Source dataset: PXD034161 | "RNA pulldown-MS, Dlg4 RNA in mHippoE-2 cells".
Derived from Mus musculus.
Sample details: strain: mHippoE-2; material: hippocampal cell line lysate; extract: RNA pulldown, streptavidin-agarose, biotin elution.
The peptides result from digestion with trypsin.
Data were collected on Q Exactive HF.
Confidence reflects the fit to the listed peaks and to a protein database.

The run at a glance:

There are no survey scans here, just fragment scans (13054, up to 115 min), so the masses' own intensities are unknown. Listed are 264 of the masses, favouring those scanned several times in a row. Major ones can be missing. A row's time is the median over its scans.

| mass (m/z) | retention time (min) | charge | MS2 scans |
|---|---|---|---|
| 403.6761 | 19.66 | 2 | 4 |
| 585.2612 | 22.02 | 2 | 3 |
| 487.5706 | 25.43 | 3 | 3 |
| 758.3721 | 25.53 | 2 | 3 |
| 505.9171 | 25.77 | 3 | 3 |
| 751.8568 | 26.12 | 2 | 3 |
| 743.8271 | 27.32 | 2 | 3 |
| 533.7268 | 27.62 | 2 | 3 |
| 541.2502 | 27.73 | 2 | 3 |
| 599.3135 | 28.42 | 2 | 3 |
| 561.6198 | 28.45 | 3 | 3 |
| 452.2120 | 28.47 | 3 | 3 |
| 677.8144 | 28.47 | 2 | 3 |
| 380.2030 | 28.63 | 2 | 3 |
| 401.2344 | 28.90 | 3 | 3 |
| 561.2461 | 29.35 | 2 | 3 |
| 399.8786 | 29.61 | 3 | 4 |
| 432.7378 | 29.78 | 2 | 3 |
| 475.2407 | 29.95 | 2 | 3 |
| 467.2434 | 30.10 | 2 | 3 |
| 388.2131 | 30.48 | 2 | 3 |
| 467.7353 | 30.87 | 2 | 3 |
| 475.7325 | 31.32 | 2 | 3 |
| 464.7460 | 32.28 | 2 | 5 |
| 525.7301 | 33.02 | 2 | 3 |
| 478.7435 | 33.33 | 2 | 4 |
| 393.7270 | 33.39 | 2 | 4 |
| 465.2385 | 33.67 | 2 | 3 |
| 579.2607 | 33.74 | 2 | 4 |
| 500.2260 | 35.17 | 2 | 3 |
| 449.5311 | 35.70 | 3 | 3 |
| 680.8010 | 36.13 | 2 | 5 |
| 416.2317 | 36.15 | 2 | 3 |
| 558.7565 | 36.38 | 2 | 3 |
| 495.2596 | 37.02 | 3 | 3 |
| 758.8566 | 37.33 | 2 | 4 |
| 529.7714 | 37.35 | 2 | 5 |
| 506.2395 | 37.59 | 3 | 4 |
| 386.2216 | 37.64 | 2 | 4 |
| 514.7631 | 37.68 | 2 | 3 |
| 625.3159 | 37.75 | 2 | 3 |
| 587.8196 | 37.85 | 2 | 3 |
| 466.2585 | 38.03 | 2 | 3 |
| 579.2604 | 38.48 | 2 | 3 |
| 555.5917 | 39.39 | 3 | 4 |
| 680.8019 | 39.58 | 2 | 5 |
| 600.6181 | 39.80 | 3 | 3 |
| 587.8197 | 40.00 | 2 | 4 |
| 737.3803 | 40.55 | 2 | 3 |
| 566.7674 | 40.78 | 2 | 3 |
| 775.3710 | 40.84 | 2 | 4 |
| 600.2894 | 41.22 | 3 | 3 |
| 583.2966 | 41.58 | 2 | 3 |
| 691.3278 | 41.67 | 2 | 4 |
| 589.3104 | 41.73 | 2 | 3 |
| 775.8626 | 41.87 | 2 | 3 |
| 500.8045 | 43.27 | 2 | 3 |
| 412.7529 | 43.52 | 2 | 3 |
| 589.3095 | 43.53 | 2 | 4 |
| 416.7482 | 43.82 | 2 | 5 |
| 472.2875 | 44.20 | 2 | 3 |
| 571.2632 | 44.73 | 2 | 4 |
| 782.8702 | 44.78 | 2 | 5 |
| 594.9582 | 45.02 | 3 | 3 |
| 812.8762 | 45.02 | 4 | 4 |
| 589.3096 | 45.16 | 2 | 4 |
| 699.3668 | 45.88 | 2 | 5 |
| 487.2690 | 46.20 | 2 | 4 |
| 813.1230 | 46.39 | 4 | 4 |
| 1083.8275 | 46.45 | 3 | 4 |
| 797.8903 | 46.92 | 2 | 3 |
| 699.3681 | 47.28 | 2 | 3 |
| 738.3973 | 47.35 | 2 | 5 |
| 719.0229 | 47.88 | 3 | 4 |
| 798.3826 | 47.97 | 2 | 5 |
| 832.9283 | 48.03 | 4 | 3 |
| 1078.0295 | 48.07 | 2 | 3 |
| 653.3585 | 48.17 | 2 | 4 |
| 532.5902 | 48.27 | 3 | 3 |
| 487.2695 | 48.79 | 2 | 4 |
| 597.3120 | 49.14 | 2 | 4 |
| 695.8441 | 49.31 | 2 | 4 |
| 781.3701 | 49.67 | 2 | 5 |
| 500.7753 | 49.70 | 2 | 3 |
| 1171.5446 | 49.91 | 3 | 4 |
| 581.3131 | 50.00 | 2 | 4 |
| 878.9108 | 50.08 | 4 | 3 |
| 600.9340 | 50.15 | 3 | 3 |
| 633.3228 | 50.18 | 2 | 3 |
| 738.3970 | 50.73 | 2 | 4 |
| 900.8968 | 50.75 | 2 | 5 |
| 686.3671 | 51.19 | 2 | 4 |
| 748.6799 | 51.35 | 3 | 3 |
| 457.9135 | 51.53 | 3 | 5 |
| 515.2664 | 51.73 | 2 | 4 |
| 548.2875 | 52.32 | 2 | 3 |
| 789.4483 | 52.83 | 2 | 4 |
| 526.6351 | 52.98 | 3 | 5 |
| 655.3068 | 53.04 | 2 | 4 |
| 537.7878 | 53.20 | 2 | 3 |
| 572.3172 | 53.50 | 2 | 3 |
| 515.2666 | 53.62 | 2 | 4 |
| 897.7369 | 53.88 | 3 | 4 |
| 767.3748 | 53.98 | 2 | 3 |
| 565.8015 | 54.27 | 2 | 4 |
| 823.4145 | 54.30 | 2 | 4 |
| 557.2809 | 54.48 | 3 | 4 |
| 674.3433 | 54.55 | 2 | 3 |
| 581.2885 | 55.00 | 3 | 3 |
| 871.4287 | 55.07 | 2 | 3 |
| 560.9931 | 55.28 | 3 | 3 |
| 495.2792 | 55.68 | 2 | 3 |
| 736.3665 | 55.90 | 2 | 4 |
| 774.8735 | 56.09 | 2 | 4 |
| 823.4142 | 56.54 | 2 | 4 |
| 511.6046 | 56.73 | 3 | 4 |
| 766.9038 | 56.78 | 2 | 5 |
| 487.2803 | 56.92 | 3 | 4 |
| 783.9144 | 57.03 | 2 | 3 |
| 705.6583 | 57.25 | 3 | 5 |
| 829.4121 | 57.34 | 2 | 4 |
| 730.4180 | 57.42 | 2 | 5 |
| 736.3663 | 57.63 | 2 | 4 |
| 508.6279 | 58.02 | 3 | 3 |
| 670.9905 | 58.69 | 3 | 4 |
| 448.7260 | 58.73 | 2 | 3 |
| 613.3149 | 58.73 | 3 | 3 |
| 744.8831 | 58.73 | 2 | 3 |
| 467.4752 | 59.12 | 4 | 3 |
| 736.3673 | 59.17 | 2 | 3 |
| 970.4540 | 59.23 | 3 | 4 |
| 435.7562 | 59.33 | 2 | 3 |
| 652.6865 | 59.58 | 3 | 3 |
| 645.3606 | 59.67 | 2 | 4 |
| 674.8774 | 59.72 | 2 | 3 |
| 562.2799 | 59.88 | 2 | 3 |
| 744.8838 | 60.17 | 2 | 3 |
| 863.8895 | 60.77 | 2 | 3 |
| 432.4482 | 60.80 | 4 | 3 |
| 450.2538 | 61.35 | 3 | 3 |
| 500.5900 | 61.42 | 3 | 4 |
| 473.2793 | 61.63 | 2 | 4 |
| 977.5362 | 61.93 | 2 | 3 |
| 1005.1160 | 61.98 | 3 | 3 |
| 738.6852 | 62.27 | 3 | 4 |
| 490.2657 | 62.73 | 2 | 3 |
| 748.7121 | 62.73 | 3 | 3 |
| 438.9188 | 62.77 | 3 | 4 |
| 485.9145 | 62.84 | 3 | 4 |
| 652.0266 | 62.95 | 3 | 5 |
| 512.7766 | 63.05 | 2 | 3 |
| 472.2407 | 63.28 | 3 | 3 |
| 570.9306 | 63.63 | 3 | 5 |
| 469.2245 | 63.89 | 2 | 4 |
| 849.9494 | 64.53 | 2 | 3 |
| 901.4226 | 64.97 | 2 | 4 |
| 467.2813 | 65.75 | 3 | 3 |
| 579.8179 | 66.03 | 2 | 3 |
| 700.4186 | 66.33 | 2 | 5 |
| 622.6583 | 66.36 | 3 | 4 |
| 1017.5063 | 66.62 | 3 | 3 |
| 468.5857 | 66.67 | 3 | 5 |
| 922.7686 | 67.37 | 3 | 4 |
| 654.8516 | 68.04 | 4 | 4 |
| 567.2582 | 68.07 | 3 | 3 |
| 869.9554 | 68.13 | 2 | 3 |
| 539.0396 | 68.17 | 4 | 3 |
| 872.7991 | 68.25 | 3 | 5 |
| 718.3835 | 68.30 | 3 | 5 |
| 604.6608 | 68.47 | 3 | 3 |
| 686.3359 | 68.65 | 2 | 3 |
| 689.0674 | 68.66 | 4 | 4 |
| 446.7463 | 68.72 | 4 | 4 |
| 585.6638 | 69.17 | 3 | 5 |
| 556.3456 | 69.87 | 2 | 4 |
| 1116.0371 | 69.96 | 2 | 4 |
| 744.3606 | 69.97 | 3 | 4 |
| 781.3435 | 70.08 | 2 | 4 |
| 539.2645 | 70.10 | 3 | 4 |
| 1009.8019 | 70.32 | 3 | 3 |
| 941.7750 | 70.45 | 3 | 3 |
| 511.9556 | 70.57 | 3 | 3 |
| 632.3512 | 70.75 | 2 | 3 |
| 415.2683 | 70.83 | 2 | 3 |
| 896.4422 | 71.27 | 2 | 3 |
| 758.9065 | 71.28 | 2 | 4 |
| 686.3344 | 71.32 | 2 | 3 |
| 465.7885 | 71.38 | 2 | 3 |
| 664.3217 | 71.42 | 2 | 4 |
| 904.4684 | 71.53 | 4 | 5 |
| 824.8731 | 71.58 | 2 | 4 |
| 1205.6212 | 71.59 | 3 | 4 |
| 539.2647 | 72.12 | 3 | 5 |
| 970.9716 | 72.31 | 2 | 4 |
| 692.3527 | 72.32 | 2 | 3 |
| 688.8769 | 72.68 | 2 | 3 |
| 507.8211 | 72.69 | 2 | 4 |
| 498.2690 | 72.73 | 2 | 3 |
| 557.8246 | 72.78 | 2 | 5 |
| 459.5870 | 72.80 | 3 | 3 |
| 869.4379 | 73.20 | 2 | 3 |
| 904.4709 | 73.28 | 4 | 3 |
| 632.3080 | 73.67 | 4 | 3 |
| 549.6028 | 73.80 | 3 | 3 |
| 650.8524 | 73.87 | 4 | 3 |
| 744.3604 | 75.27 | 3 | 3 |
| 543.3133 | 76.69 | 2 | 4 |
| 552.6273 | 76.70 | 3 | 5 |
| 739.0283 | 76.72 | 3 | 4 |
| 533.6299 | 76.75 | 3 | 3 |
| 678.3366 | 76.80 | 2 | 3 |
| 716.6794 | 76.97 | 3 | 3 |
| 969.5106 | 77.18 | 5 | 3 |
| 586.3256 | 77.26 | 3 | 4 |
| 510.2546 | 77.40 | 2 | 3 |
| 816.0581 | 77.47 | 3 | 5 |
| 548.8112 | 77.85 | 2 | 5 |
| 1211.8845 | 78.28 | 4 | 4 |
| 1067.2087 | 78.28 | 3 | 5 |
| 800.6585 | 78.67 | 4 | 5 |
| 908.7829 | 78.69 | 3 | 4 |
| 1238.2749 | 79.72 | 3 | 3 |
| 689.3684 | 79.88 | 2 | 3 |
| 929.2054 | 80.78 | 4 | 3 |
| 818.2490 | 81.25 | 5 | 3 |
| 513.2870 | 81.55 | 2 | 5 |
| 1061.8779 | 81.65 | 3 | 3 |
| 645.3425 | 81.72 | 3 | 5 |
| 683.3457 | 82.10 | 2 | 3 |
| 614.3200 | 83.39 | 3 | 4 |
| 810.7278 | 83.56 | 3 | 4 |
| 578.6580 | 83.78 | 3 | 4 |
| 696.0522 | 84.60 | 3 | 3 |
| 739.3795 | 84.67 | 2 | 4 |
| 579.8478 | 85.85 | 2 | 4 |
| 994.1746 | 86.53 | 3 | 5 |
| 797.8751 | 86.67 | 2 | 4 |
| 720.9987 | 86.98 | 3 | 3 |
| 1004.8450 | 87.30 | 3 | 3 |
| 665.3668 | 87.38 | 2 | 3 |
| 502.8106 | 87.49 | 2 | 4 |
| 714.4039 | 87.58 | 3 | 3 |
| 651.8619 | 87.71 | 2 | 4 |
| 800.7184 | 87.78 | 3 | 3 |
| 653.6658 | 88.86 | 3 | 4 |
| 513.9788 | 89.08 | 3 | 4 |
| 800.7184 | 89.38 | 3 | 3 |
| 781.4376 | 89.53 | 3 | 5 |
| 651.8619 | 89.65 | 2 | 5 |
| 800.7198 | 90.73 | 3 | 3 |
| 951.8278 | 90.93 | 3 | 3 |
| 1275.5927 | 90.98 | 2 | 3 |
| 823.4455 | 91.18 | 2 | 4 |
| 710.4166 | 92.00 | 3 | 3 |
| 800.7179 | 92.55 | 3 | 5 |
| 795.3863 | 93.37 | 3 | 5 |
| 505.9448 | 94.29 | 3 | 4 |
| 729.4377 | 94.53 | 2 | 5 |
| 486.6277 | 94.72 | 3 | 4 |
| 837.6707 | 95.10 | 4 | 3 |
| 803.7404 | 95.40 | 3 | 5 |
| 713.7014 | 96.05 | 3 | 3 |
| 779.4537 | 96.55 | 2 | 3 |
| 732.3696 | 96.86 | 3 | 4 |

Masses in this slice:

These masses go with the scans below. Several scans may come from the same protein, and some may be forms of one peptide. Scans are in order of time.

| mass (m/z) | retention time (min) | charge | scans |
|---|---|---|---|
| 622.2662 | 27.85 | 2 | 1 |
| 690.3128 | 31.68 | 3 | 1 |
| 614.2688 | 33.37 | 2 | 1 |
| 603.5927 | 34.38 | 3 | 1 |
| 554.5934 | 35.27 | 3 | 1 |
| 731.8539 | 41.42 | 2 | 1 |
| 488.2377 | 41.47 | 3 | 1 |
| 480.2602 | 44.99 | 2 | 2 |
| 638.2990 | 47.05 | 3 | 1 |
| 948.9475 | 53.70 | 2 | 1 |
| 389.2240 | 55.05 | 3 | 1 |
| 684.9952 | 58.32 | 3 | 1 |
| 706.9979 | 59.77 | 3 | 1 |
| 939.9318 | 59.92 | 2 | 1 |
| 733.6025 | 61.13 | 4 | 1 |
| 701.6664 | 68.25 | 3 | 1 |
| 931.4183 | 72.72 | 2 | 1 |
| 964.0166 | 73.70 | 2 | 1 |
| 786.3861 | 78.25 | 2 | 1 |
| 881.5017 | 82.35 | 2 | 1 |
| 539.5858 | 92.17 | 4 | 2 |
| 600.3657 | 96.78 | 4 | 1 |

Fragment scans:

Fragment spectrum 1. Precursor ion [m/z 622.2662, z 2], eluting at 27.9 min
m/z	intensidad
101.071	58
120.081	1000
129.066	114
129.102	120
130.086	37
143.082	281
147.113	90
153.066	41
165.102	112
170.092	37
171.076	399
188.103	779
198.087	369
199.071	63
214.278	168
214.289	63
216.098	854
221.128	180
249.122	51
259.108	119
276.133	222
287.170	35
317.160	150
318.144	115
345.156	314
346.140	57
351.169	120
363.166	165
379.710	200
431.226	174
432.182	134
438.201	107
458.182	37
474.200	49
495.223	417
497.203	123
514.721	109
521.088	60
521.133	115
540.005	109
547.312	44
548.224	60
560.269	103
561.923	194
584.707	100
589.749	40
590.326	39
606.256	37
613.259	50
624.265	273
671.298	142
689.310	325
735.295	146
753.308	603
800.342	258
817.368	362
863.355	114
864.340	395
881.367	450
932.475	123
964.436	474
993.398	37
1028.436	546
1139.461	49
Suggested sequence: NTFQEEGSGM(ox)K (confidence 99%)
From: Protein Smaug homolog 1 (Samd4a, Q8CBY1)
Fragment ions: 120.08: Imm-F | 216.10: b2 | 188.10: a2 | 753.31: y7 | 1028.44: y9 | 964.44: y9-CH4SO | 881.37: y8 | 495.22: y5 | 864.34: y8-NH3 | 198.09: b2-H2O | 817.37: y8-CH4SO | 689.31: y7-CH4SO | 345.16: b3-H2O | 624.27: y6 | 276.13: internal FQ | 221.13: internal TF-CO | 431.23: y5-CH4SO | 363.17: b3 | 735.30: y7-H2O | 432.18: y8-H2O^2 | 351.17: y3 | 129.10: y1-H2O | 863.36: y8-H2O | 514.72: y9^2 | 438.20: y4 | 560.27: y6-CH4SO | 147.11: y1 | 199.07: b2-NH3 | 101.07: Imm-Q | 346.14: b3-NH3 | 249.12: internal TF | 613.26: prec-H2O^2 | 474.20: b4-NH3 | 130.09: y1-NH3 | 606.26: y6-H2O | 287.17: y3-CH4SO

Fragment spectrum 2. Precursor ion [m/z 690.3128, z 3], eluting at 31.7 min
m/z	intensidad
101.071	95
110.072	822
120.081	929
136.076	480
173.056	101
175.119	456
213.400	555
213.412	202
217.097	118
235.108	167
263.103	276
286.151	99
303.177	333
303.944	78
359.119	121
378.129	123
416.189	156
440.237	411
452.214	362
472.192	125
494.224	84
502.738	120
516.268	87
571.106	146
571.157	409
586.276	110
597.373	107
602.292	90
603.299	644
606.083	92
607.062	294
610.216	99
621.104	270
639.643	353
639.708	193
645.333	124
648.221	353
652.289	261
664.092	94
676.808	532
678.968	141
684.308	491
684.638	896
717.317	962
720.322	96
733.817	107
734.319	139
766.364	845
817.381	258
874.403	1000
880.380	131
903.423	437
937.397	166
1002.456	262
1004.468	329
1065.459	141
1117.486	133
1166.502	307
Suggested sequence: GRSDSVDYGQTHYYHQR (confidence 99%)
From: Protein Smaug homolog 1 (Samd4a, Q8CBY1)
Fragment ions: 717.32: b7 | 684.64: prec-NH3^3 | 766.36: y5 | 110.07: Imm-H | 603.30: y4 | 676.81: y10^2 | 684.31: prec-H2O^3 | 136.08: Imm-Y | 175.12: y1 | 903.42: y6 | 440.24: y3 | 452.21: y6^2 | 303.18: y2 | 1004.47: y7 | 1166.50: b11 | 652.29: b12^2 | 937.40: b9 | 416.19: b4 | 1065.46: b10 | 734.32: y11^2 | 880.38: b8 | 502.74: y7^2 | 586.28: y4-NH3 | 733.82: b13^2 | 286.15: y2-NH3 | 101.07: Imm-Q | 602.29: b6 | 494.22: y7-NH3^2

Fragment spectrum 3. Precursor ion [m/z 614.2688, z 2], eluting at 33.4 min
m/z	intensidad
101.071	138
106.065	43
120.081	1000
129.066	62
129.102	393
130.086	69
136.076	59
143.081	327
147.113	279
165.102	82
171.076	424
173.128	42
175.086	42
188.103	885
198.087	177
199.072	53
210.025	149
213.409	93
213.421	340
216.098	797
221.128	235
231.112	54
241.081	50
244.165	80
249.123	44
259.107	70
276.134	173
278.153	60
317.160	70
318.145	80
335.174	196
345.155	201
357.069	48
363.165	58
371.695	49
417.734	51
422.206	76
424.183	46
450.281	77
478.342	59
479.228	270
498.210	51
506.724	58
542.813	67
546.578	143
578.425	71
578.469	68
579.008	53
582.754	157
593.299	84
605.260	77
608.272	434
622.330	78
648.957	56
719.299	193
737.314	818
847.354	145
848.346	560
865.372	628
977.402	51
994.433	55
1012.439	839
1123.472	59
Against scan 1, this peptide measures about 15.99 Da lighter. Shared peaks include scan 1's b2, b3 and y1. Moved by the same mass: scan 1's y3 to 335.17, y4 to 422.21, y5 to 479.23, y6 to 608.27, y7 to 737.31.
Suggested sequence: NTFQEEGSGMK (confidence 99%)
From: Protein Smaug homolog 1 (Samd4a, Q8CBY1)
Fragment ions: 120.08: Imm-F | 188.10: a2 | 1012.44: y9 | 737.31: y7 | 216.10: b2 | 865.37: y8 | 848.35: y8-NH3 | 608.27: y6 | 129.10: y1-H2O | 147.11: y1 | 479.23: y5 | 221.13: internal TF-CO | 345.16: b3-H2O | 335.17: y3 | 719.30: y7-H2O | 198.09: b2-H2O | 276.13: internal FQ | 847.35: y8-H2O | 101.07: Imm-Q | 318.15: y3-NH3 | 605.26: prec-H2O^2 | 422.21: y4 | 130.09: y1-NH3 | 278.15: y2 | 506.72: y9^2 | 363.17: b3 | 994.43: y9-H2O | 231.11: y5-H2O^2 | 199.07: b2-NH3 | 498.21: y9-NH3^2 | 424.18: y8-H2O^2 | 249.12: internal TF

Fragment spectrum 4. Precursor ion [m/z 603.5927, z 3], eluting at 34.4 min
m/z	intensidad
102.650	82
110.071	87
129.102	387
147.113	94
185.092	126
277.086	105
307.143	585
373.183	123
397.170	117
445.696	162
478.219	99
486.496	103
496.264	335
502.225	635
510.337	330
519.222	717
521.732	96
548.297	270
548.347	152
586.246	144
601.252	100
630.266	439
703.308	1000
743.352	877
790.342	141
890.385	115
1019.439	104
Suggested sequence: C(cam)REPSLM(ox)ESPSPDC(cam)K (confidence 99%)
From: Protein Smaug homolog 1 (Samd4a, Q8CBY1)
Fragment ions: 703.31: y6 | 743.35: b6 | 519.22: y4 | 307.14: y2 | 630.27: b5 | 129.10: y1-H2O | 445.70: b7^2 | 790.34: y7 | 185.09: internal PS | 397.17: internal PSPD | 890.39: b7 | 277.09: internal M(ox)E | 147.11: y1

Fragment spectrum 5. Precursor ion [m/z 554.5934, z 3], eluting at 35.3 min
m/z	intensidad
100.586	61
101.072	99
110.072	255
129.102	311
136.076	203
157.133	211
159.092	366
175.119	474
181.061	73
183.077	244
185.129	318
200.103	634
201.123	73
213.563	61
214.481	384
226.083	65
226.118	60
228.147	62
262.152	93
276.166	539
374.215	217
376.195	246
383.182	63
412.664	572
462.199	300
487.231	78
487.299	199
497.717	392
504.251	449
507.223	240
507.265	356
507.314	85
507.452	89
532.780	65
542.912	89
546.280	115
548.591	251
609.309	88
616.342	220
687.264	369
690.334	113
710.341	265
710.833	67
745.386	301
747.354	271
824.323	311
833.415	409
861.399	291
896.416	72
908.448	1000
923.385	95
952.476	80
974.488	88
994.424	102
Suggested sequence: QNSDDKLNGWQNSR (confidence 99%)
From: Protein Smaug homolog 1 (Samd4a, Q8CBY1)
Fragment ions: 175.12: y1 | 504.25: y4 | 159.09: Imm-W | 861.40: y7 | 747.35: y6 | 710.34: y12^2 | 548.59: prec-H2O^3 | 376.20: y3 | 690.33: y5 | 101.07: a1 | 262.15: y2 | 974.49: y8 | 609.31: y10^2 | 487.23: y4-NH3 | 226.08: b2-NH3

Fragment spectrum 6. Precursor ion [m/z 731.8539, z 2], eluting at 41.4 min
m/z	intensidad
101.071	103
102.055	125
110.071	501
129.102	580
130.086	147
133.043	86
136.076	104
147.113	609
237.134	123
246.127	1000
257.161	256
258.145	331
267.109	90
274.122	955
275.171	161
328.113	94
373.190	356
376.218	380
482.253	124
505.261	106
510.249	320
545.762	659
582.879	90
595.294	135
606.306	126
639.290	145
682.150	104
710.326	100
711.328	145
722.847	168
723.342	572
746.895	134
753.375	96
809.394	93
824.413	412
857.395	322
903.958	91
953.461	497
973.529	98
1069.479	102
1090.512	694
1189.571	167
Suggested sequence: C(cam)LVHEAFTETQK (confidence 99%)
From: Protein Smaug homolog 1 (Samd4a, Q8CBY1)
Fragment ions: 246.13: a2 | 274.12: b2 | 1090.51: y9 | 545.76: y9^2 | 147.11: y1 | 129.10: y1-H2O | 723.34: prec-NH3^2 | 110.07: Imm-H | 953.46: y8 | 824.41: y7 | 376.22: y3 | 373.19: b3 | 258.15: y2-NH3 | 857.40: b7 | 510.25: b4 | 257.16: y2-H2O | 722.85: prec-H2O^2 | 1189.57: y10 | 275.17: y2 | 130.09: y1-NH3 | 639.29: b5 | 595.29: y10^2 | 606.31: y5 | 102.06: Imm-E | 482.25: a4 | 237.13: internal VH | 505.26: y4 | 101.07: Imm-Q | 1069.48: b9-H2O | 710.33: b6 | 753.38: y6 | 267.11: internal HE | 133.04: a1

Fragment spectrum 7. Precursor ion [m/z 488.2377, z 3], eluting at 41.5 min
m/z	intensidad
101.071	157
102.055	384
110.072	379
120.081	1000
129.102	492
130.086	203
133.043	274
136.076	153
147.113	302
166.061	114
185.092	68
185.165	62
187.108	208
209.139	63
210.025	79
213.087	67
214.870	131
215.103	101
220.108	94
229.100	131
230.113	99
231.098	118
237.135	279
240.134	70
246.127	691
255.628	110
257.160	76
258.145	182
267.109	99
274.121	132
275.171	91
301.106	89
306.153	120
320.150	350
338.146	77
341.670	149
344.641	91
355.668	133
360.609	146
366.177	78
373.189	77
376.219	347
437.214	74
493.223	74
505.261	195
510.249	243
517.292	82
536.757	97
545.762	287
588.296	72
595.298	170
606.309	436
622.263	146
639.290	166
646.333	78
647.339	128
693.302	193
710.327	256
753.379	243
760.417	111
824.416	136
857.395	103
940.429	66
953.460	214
Same neutral mass as scan 6, in a different charge state and at about the same time. Shared peaks include scan 6's y3, y4, y5, y6, y7, y8, y9^2 and y10^2.
Suggested sequence: C(cam)LVHEAFTETQK (confidence 99%)
From: Protein Smaug homolog 1 (Samd4a, Q8CBY1)
Fragment ions: 120.08: Imm-F | 246.13: a2 | 129.10: y1-H2O | 606.31: y5 | 102.06: Imm-E | 110.07: Imm-H | 320.15: b5^2 | 376.22: y3 | 147.11: y1 | 545.76: y9^2 | 237.14: internal VH | 133.04: a1 | 710.33: b6 | 510.25: b4 | 753.38: y6 | 953.46: y8 | 130.09: y1-NH3 | 505.26: y4 | 258.15: y2-NH3 | 595.30: y10^2 | 639.29: b5 | 101.07: Imm-Q | 824.42: y7 | 355.67: b6^2 | 274.12: b2 | 231.10: internal TE | 255.63: b4^2 | 857.40: b7 | 230.11: internal TQ | 267.11: internal HE | 536.76: y9-H2O^2 | 275.17: y2 | 366.18: internal VHE | 338.15: internal HEA | 373.19: b3 | 257.16: y2-H2O | 437.21: internal VHEA | 588.30: y5-H2O | 213.09: internal TE-H2O | 940.43: b8-H2O | 209.14: internal VH-CO

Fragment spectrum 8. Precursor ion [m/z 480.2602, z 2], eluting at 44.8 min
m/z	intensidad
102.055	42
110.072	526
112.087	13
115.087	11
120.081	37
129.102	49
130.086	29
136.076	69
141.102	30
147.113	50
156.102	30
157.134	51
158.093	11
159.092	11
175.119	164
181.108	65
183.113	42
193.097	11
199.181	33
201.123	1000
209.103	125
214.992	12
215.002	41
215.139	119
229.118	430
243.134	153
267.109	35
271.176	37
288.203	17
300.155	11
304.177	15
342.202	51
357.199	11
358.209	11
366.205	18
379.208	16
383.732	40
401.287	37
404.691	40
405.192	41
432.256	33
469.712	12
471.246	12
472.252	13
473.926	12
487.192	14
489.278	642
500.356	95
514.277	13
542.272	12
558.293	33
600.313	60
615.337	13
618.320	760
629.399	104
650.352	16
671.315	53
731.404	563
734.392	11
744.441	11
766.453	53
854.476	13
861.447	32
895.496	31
Suggested sequence: DIIEGGSLR (confidence 99%)
From: Protein Smaug homolog 1 (Samd4a, Q8CBY1)
Fragment ions: 201.12: a2 | 618.32: y6 | 489.28: y5 | 731.40: y7 | 229.12: b2 | 175.12: y1 | 243.13: internal IE | 215.14: internal IE-CO | 600.31: y6-H2O | 342.20: b3 | 102.06: Imm-E | 271.18: y2-NH3 | 432.26: y4 | 366.21: y7^2 | 288.20: y2 | 472.25: y5-NH3 | 112.09: Imm-R-NH3 | 471.25: b4 | 300.16: internal IEG | 357.20: y7-H2O^2 | 158.09: y1-NH3 | 358.21: y3-NH3
Likely interfering peptide: HAIGYEHEVLLR (3+), giving 209.10: b2 | 379.21: b4 | 401.29: y3 | 500.36: y4 | 542.27: b5 | 629.40: y5 | 671.32: b6 | 766.45: y6 | 895.50: y7

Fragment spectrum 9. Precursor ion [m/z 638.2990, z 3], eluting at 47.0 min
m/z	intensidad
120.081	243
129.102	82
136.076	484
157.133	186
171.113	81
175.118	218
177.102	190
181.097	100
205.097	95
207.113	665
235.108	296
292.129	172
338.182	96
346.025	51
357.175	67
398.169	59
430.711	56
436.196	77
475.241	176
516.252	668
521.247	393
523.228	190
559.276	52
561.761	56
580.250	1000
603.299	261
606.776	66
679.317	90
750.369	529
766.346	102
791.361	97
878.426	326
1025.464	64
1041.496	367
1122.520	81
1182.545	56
Suggested sequence: GFGQSNSLPTASSVGSGM(ox)GR (confidence 90%)
From: Protein Smaug homolog 1 (Samd4a, Q8CBY1)
Fragment ions: 580.25: y6 | 516.25: y6-CH4SO | 120.08: Imm-F | 175.12: y1 | 177.10: a2 | 523.23: y5 | 766.35: y8 | 791.36: b8 | 205.10: b2 | 679.32: y7 | 1122.52: y12 | 436.20: y4 | 357.18: internal PTAS | 1025.46: y11 | 561.76: y12^2
Likely interfering peptide: SFYQFQHYR (2+), giving 235.11: b2 | 338.18: y2 | 398.17: b3 | 475.24: y3 | 603.30: y4 | 750.37: y5 | 878.43: y6

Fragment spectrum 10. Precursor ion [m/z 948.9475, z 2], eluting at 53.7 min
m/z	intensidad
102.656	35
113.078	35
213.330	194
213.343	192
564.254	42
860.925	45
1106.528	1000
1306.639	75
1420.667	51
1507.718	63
Suggested sequence: GFGQSNSLPTASSVGSGMGR (confidence 90%)
From: Protein Smaug homolog 1 (Samd4a, Q8CBY1)
Fragment ions: 1106.53: y12 | 1306.64: y14 | 1507.72: y16 | 1420.67: y15 | 564.25: y6

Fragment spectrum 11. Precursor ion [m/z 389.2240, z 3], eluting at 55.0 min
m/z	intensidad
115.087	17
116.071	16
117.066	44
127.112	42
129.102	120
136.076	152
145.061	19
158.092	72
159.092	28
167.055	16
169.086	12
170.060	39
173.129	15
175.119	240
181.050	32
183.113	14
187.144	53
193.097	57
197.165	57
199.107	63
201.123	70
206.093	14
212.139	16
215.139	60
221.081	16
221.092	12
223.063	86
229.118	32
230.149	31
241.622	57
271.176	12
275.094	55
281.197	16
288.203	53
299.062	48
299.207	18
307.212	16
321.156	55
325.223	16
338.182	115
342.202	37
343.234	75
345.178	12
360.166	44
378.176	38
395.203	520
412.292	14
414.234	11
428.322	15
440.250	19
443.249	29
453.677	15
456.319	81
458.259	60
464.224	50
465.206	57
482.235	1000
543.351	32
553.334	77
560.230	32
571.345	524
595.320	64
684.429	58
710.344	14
Suggested sequence: KTLLDISGYR (confidence 99%)
From: Protein Smaug homolog 1 (Samd4a, Q8CBY1)
Fragment ions: 482.24: y4 | 571.35: b5 | 395.20: y3 | 175.12: y1 | 136.08: Imm-Y | 338.18: y2 | 456.32: b4 | 553.33: b5-H2O | 343.23: b3 | 158.09: y1-NH3 | 201.12: internal IS | 595.32: y5 | 215.14: internal TL | 684.43: b6 | 465.21: y4-NH3 | 193.10: internal GY-CO | 241.62: y4^2 | 321.16: y2-NH3 | 187.14: internal TL-CO | 464.22: y4-H2O | 117.07: internal SG-CO | 378.18: y3-NH3 | 342.20: internal LLD | 229.12: internal LD | 543.35: a5 | 230.15: b2 | 443.25: internal TLLD | 145.06: internal SG | 325.22: b3-H2O | 212.14: b2-H2O | 173.13: internal IS-CO | 428.32: a4 | 183.11: internal IS-H2O | 710.34: y6 | 221.09: internal GY

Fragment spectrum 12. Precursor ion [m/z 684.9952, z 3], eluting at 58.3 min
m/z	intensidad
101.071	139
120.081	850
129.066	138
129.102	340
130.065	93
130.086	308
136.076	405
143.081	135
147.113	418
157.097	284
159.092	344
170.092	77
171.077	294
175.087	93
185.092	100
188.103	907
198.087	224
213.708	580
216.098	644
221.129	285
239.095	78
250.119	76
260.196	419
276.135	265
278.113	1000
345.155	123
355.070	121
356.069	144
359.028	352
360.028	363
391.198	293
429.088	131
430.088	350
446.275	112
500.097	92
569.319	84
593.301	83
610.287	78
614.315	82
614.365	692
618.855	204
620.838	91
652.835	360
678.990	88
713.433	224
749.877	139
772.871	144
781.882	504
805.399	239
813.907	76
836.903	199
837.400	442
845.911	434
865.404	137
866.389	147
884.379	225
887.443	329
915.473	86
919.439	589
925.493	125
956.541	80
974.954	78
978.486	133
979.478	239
Against scan 1, this peptide measures about 809.45 Da heavier. Recurring here: that scan's b2 and y1. Shifted by that mass, divided by the ion's charge: that scan's y9^2 to 919.44 (y16^2 here).
Suggested sequence: NTFQEEGSGM(ox)KDVPAWLK (confidence 99%)
From: Protein Smaug homolog 1 (Samd4a, Q8CBY1)
Fragment ions: 188.10: a2 | 120.08: Imm-F | 614.37: y5 | 216.10: b2 | 919.44: y16^2 | 781.88: y14^2 | 837.40: y15-NH3^2 | 845.91: y15^2 | 260.20: y2 | 147.11: y1 | 652.84: y12^2 | 159.09: Imm-W | 129.10: y1-H2O | 887.44: y16-CH4SO^2 | 130.09: y1-NH3 | 276.14: internal FQ | 198.09: b2-H2O | 713.43: y6 | 836.90: y15-H2O^2 | 772.87: y14-H2O^2 | 749.88: y14-CH4SO^2 | 101.07: Imm-Q | 345.16: b3-H2O | 446.28: y3 | 620.84: y12-CH4SO^2 | 678.99: prec-H2O^3 | 813.91: y15-CH4SO^2

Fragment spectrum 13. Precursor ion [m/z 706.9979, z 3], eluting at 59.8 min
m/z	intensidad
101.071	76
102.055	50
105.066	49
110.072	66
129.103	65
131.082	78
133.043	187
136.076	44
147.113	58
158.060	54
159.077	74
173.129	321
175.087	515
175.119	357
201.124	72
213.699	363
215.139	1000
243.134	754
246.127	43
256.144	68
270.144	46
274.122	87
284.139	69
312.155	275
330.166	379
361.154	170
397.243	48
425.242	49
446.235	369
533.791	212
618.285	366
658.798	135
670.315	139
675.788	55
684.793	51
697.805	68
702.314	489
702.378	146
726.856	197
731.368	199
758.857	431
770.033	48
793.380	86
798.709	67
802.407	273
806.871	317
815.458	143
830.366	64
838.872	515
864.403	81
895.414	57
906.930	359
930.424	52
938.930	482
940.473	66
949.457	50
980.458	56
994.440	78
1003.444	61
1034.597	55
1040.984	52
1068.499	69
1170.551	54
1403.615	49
Suggested sequence: LESLC(cam)LSM(ox)TEHALGDGVDR (confidence 99%)
From: Protein Smaug homolog 1 (Samd4a, Q8CBY1)
Fragment ions: 215.14: a2 | 243.13: b2 | 838.87: y15^2 | 702.31: y13^2 | 938.93: y17^2 | 758.86: y14^2 | 330.17: b3 | 446.24: y4 | 618.29: y6 | 906.93: y17-CH4SO^2 | 175.12: y1 | 173.13: internal SL-CO | 806.87: y15-CH4SO^2 | 312.16: b3-H2O | 802.41: y8 | 731.37: y7 | 726.86: y14-CH4SO^2 | 133.04: Imm-C(cam) | 361.15: internal SLC(cam) | 670.32: y13-CH4SO^2 | 658.80: y12^2 | 274.12: internal LC(cam) | 994.44: y18-H2O^2 | 201.12: internal SL | 1068.50: y10 | 110.07: Imm-H | 830.37: y15-NH3^2 | 1003.44: y18^2 | 895.41: y16^2 | 930.42: y17-NH3^2 | 102.06: Imm-E | 425.24: b4-H2O | 1403.62: y13 | 246.13: internal LC(cam)-CO

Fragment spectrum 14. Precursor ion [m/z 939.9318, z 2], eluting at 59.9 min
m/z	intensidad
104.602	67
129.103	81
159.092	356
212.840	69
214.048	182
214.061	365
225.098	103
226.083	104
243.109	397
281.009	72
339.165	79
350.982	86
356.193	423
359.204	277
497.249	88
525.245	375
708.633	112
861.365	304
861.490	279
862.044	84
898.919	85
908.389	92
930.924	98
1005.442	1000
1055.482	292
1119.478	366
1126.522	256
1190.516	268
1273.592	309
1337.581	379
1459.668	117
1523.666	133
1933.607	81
Suggested sequence: QNLWFANPGGSNSM(ox)PSR (confidence 99%)
From: Protein Smaug homolog 1 (Samd4a, Q8CBY1)
Fragment ions: 1005.44: y10 | 356.19: b3 | 243.11: b2 | 1337.58: y13 | 525.25: b4-NH3 | 1119.48: y11 | 159.09: Imm-W | 1273.59: y13-CH4SO | 1055.48: y11-CH4SO | 359.20: y3 | 1190.52: y12 | 1126.52: y12-CH4SO | 1523.67: y14 | 1459.67: y14-CH4SO | 226.08: b2-NH3 | 225.10: b2-H2O | 930.92: prec-H2O^2 | 908.39: y9 | 339.17: b3-NH3

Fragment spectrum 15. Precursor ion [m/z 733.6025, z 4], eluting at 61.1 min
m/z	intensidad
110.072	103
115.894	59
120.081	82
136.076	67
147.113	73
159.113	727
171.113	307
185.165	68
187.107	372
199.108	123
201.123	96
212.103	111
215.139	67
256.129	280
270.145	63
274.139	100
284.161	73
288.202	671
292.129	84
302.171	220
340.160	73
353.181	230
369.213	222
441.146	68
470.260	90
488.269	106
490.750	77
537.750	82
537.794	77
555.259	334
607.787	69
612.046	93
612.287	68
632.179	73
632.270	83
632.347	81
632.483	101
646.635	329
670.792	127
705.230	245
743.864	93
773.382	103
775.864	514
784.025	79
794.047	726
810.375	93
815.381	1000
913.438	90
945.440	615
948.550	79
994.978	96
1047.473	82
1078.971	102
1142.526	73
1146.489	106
Suggested sequence: SVSLTPPM(ox)NVPNQPLGHGWM(ox)SHEDLR (confidence 90%)
From: Protein Smaug homolog 1 (Samd4a, Q8CBY1)
Fragment ions: 815.38: y21^3 | 159.11: a2 | 288.20: y2 | 945.44: y16^2 | 775.86: y13^2 | 187.11: b2 | 555.26: internal PPM(ox)NV | 171.11: internal LG | 256.13: b3-H2O | 369.21: b4-H2O | 302.17: internal SLT | 670.79: y11^2 | 199.11: internal TP | 212.10: internal PN | 488.27: b5 | 1146.49: y9 | 110.07: Imm-H | 274.14: b3 | 201.12: internal SL | 994.98: y17^2 | 743.86: y13-CH4SO^2 | 470.26: b5-H2O | 913.44: b18-NH3^2 | 284.16: internal SLT-H2O | 340.16: internal PNQ | 215.14: internal LT

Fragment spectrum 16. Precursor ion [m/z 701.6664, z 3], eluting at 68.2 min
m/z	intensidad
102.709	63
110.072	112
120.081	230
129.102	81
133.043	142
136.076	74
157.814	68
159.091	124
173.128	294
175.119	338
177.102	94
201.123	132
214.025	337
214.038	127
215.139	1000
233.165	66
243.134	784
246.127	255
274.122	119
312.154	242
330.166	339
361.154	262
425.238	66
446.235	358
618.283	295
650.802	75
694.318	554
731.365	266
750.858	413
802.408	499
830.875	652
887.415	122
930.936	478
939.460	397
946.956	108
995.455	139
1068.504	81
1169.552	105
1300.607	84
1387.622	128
Compared with scan 13, this peptide measures about 15.99 Da lighter. The peaks in common include that scan's b2, b3, y1, y4, y6, y7, y8 and y10. Shifted by that mass, divided by the ion's charge: that scan's y12^2 to 650.80, y13 to 1387.62, y13^2 to 694.32, y14^2 to 750.86, y15^2 to 830.88.
Suggested sequence: LESLC(cam)LSMTEHALGDGVDR (confidence 99%)
From: Protein Smaug homolog 1 (Samd4a, Q8CBY1)
Fragment ions: 215.14: a2 | 243.13: b2 | 830.88: y15^2 | 694.32: y13^2 | 802.41: y8 | 930.94: y17^2 | 750.86: y14^2 | 939.46: y9 | 446.24: y4 | 330.17: b3 | 175.12: y1 | 618.28: y6 | 173.13: internal SL-CO | 731.37: y7 | 361.15: internal SLC(cam) | 246.13: internal LC(cam)-CO | 312.15: b3-H2O | 133.04: Imm-C(cam) | 995.46: y18^2 | 201.12: internal SL | 1387.62: y13 | 887.42: y16^2 | 274.12: internal LC(cam) | 110.07: Imm-H | 1169.55: y11 | 1300.61: y12 | 1068.50: y10 | 650.80: y12^2 | 425.24: b4-H2O

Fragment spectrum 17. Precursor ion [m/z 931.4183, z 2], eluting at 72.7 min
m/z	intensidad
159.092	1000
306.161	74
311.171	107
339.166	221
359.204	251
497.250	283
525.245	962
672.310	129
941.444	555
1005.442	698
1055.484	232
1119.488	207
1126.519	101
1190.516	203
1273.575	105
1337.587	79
Compared with scan 14, this peptide measures about 17.03 Da lighter. Recurring here: scan 14's y3, y10, y11, y12 and y13. Moved by the same mass: that scan's b3 to 339.17.
Suggested sequence: (pyro)-QNLWFANPGGSNSM(ox)PSR (confidence 90%)
From: Protein Smaug homolog 1 (Samd4a, Q8CBY1)
Fragment ions: 159.09: Imm-W | 525.25: b4 | 1005.44: y10 | 941.44: y10-CH4SO | 497.25: a4 | 359.20: y3 | 1055.48: y11-CH4SO | 339.17: b3 | 1119.49: y11 | 1190.52: y12 | 672.31: b5 | 311.17: a3 | 1126.52: y12-CH4SO | 1337.59: y13

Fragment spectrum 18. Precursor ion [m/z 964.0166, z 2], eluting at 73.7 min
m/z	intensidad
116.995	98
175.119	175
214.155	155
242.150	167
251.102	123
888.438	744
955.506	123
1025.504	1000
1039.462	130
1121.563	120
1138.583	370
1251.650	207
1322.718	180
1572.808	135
Suggested sequence: QLLSYALIHPATSLEDR (confidence 99%)
From: Protein Smaug homolog 1 (Samd4a, Q8CBY1)
Fragment ions: 1025.50: y9 | 888.44: y8 | 1138.58: y10 | 1251.65: y11 | 1322.72: y12 | 175.12: y1 | 242.15: b2 | 214.16: a2 | 1572.81: y14 | 955.51: prec-NH3^2 | 251.10: internal SY | 1121.56: y10-NH3

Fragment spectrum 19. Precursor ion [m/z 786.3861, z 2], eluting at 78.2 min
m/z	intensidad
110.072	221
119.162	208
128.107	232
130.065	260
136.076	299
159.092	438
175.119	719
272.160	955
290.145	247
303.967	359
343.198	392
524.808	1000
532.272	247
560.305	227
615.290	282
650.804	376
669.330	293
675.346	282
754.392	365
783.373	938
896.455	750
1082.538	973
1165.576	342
Suggested sequence: SALAM(ox)WLNHLEDR (confidence 99%)
From: Protein Smaug homolog 1 (Samd4a, Q8CBY1)
Fragment ions: 1082.54: y8 | 272.16: b3 | 783.37: y6 | 896.46: y7 | 175.12: y1 | 159.09: Imm-W | 343.20: b4 | 650.80: y10^2 | 1165.58: y9-CH4SO | 669.33: y5 | 615.29: y9^2 | 532.27: y4 | 290.15: y2 | 110.07: Imm-H

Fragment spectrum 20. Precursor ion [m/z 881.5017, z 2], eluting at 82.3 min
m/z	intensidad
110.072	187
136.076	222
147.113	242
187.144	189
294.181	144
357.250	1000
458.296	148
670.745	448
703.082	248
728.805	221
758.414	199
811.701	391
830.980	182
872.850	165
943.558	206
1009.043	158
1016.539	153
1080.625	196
Suggested sequence: TPLQELHQMILTPIK (confidence 90%)
From: Protein Smaug homolog 1 (Samd4a, Q8CBY1)
Fragment ions: 357.25: y3 | 147.11: y1 | 943.56: y8 | 1080.63: y9 | 110.07: Imm-H | 830.98: y14^2 | 458.30: y4 | 294.18: b3-H2O

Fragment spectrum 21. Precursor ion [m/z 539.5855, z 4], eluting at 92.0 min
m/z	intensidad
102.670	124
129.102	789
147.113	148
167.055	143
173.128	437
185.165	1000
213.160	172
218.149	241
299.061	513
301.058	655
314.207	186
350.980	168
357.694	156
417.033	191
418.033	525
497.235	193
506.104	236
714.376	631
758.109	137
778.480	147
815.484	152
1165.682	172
Suggested sequence: VISLLLTHLPLLKPGNLDAK (confidence 90%)
From: Protein Smaug homolog 1 (Samd4a, Q8CBY1)
Fragment ions: 185.17: a2 | 129.10: y1-H2O | 714.38: y7 | 218.15: y2 | 497.24: internal PGNLD | 314.21: internal ISL | 213.16: b2 | 1165.68: y11 | 357.69: y7^2 | 815.48: y15^2 | 147.11: y1

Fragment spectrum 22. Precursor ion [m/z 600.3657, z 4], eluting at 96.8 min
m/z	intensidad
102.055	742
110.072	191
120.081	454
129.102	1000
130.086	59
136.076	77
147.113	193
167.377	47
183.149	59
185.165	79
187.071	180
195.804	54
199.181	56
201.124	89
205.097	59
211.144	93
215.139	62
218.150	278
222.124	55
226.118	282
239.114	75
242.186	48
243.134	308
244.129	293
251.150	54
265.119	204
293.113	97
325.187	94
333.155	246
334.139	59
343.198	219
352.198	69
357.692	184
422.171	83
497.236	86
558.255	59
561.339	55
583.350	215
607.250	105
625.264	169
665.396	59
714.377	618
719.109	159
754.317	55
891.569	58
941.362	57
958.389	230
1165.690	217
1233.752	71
Relative to scan 21, this peptide measures about 243.12 Da heavier. Shared peaks include scan 21's y1, y2, y7, y7^2 and y11.
Suggested sequence: DKVISLLLTHLPLLKPGNLDAK (confidence 90%)
From: Protein Smaug homolog 1 (Samd4a, Q8CBY1)
Fragment ions: 129.10: y1-H2O | 714.38: y7 | 244.13: b2 | 226.12: b2-H2O | 218.15: y2 | 343.20: b3 | 1165.69: y11 | 583.35: y11^2 | 147.11: y1 | 110.07: Imm-H | 357.69: y7^2 | 719.11: y20^3 | 325.19: b3-H2O | 201.12: y2-NH3 | 497.24: internal PGNLD | 1233.75: b11 | 352.20: internal LTH | 130.09: y1-NH3 | 891.57: b16^2

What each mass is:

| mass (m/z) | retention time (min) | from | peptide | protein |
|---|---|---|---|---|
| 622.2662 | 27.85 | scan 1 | NTFQEEGSGM(ox)K | Samd4a |
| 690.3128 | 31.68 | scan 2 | GRSDSVDYGQTHYYHQR | Samd4a |
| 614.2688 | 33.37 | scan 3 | NTFQEEGSGMK | Samd4a |
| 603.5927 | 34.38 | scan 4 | C(cam)REPSLM(ox)ESPSPDC(cam)K | Samd4a |
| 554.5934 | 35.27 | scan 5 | QNSDDKLNGWQNSR | Samd4a |
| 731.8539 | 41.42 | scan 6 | C(cam)LVHEAFTETQK | Samd4a |
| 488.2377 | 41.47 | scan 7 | C(cam)LVHEAFTETQK | Samd4a |
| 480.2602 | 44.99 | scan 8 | DIIEGGSLR | Samd4a |
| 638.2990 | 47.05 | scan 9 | GFGQSNSLPTASSVGSGM(ox)GR | Samd4a |
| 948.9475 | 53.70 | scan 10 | GFGQSNSLPTASSVGSGMGR | Samd4a |
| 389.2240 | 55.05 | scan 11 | KTLLDISGYR | Samd4a |
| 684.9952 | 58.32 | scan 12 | NTFQEEGSGM(ox)KDVPAWLK | Samd4a |
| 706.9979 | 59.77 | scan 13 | LESLC(cam)LSM(ox)TEHALGDGVDR | Samd4a |
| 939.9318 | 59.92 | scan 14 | QNLWFANPGGSNSM(ox)PSR | Samd4a |
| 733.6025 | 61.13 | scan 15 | SVSLTPPM(ox)NVPNQPLGHGWM(ox)SHEDLR | Samd4a |
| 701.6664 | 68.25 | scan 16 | LESLC(cam)LSMTEHALGDGVDR | Samd4a |
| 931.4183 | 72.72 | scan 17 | (pyro)-QNLWFANPGGSNSM(ox)PSR | Samd4a |
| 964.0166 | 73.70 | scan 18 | QLLSYALIHPATSLEDR | Samd4a |
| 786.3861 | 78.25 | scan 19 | SALAM(ox)WLNHLEDR | Samd4a |
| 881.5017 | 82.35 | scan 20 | TPLQELHQMILTPIK | Samd4a |
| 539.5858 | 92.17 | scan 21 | VISLLLTHLPLLKPGNLDAK | Samd4a |
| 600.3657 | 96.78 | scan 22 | DKVISLLLTHLPLLKPGNLDAK | Samd4a |

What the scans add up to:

- Scans 1, 2, 3, 4, 5, 6, 7, 8, 9, 10, 11, 12, 13, 14, 15, 16, 17, 18, 19, 20, 21 and 22: 17 peptides of Protein Smaug homolog 1 (Samd4a, Q8CBY1). These scans cover residues 77-98, 124-153, 164-194, 252-277, 316-333, 393-416, 429-443, 521-532, 552-561, 567-586, 632-648 and 689-707 of its 711 residues.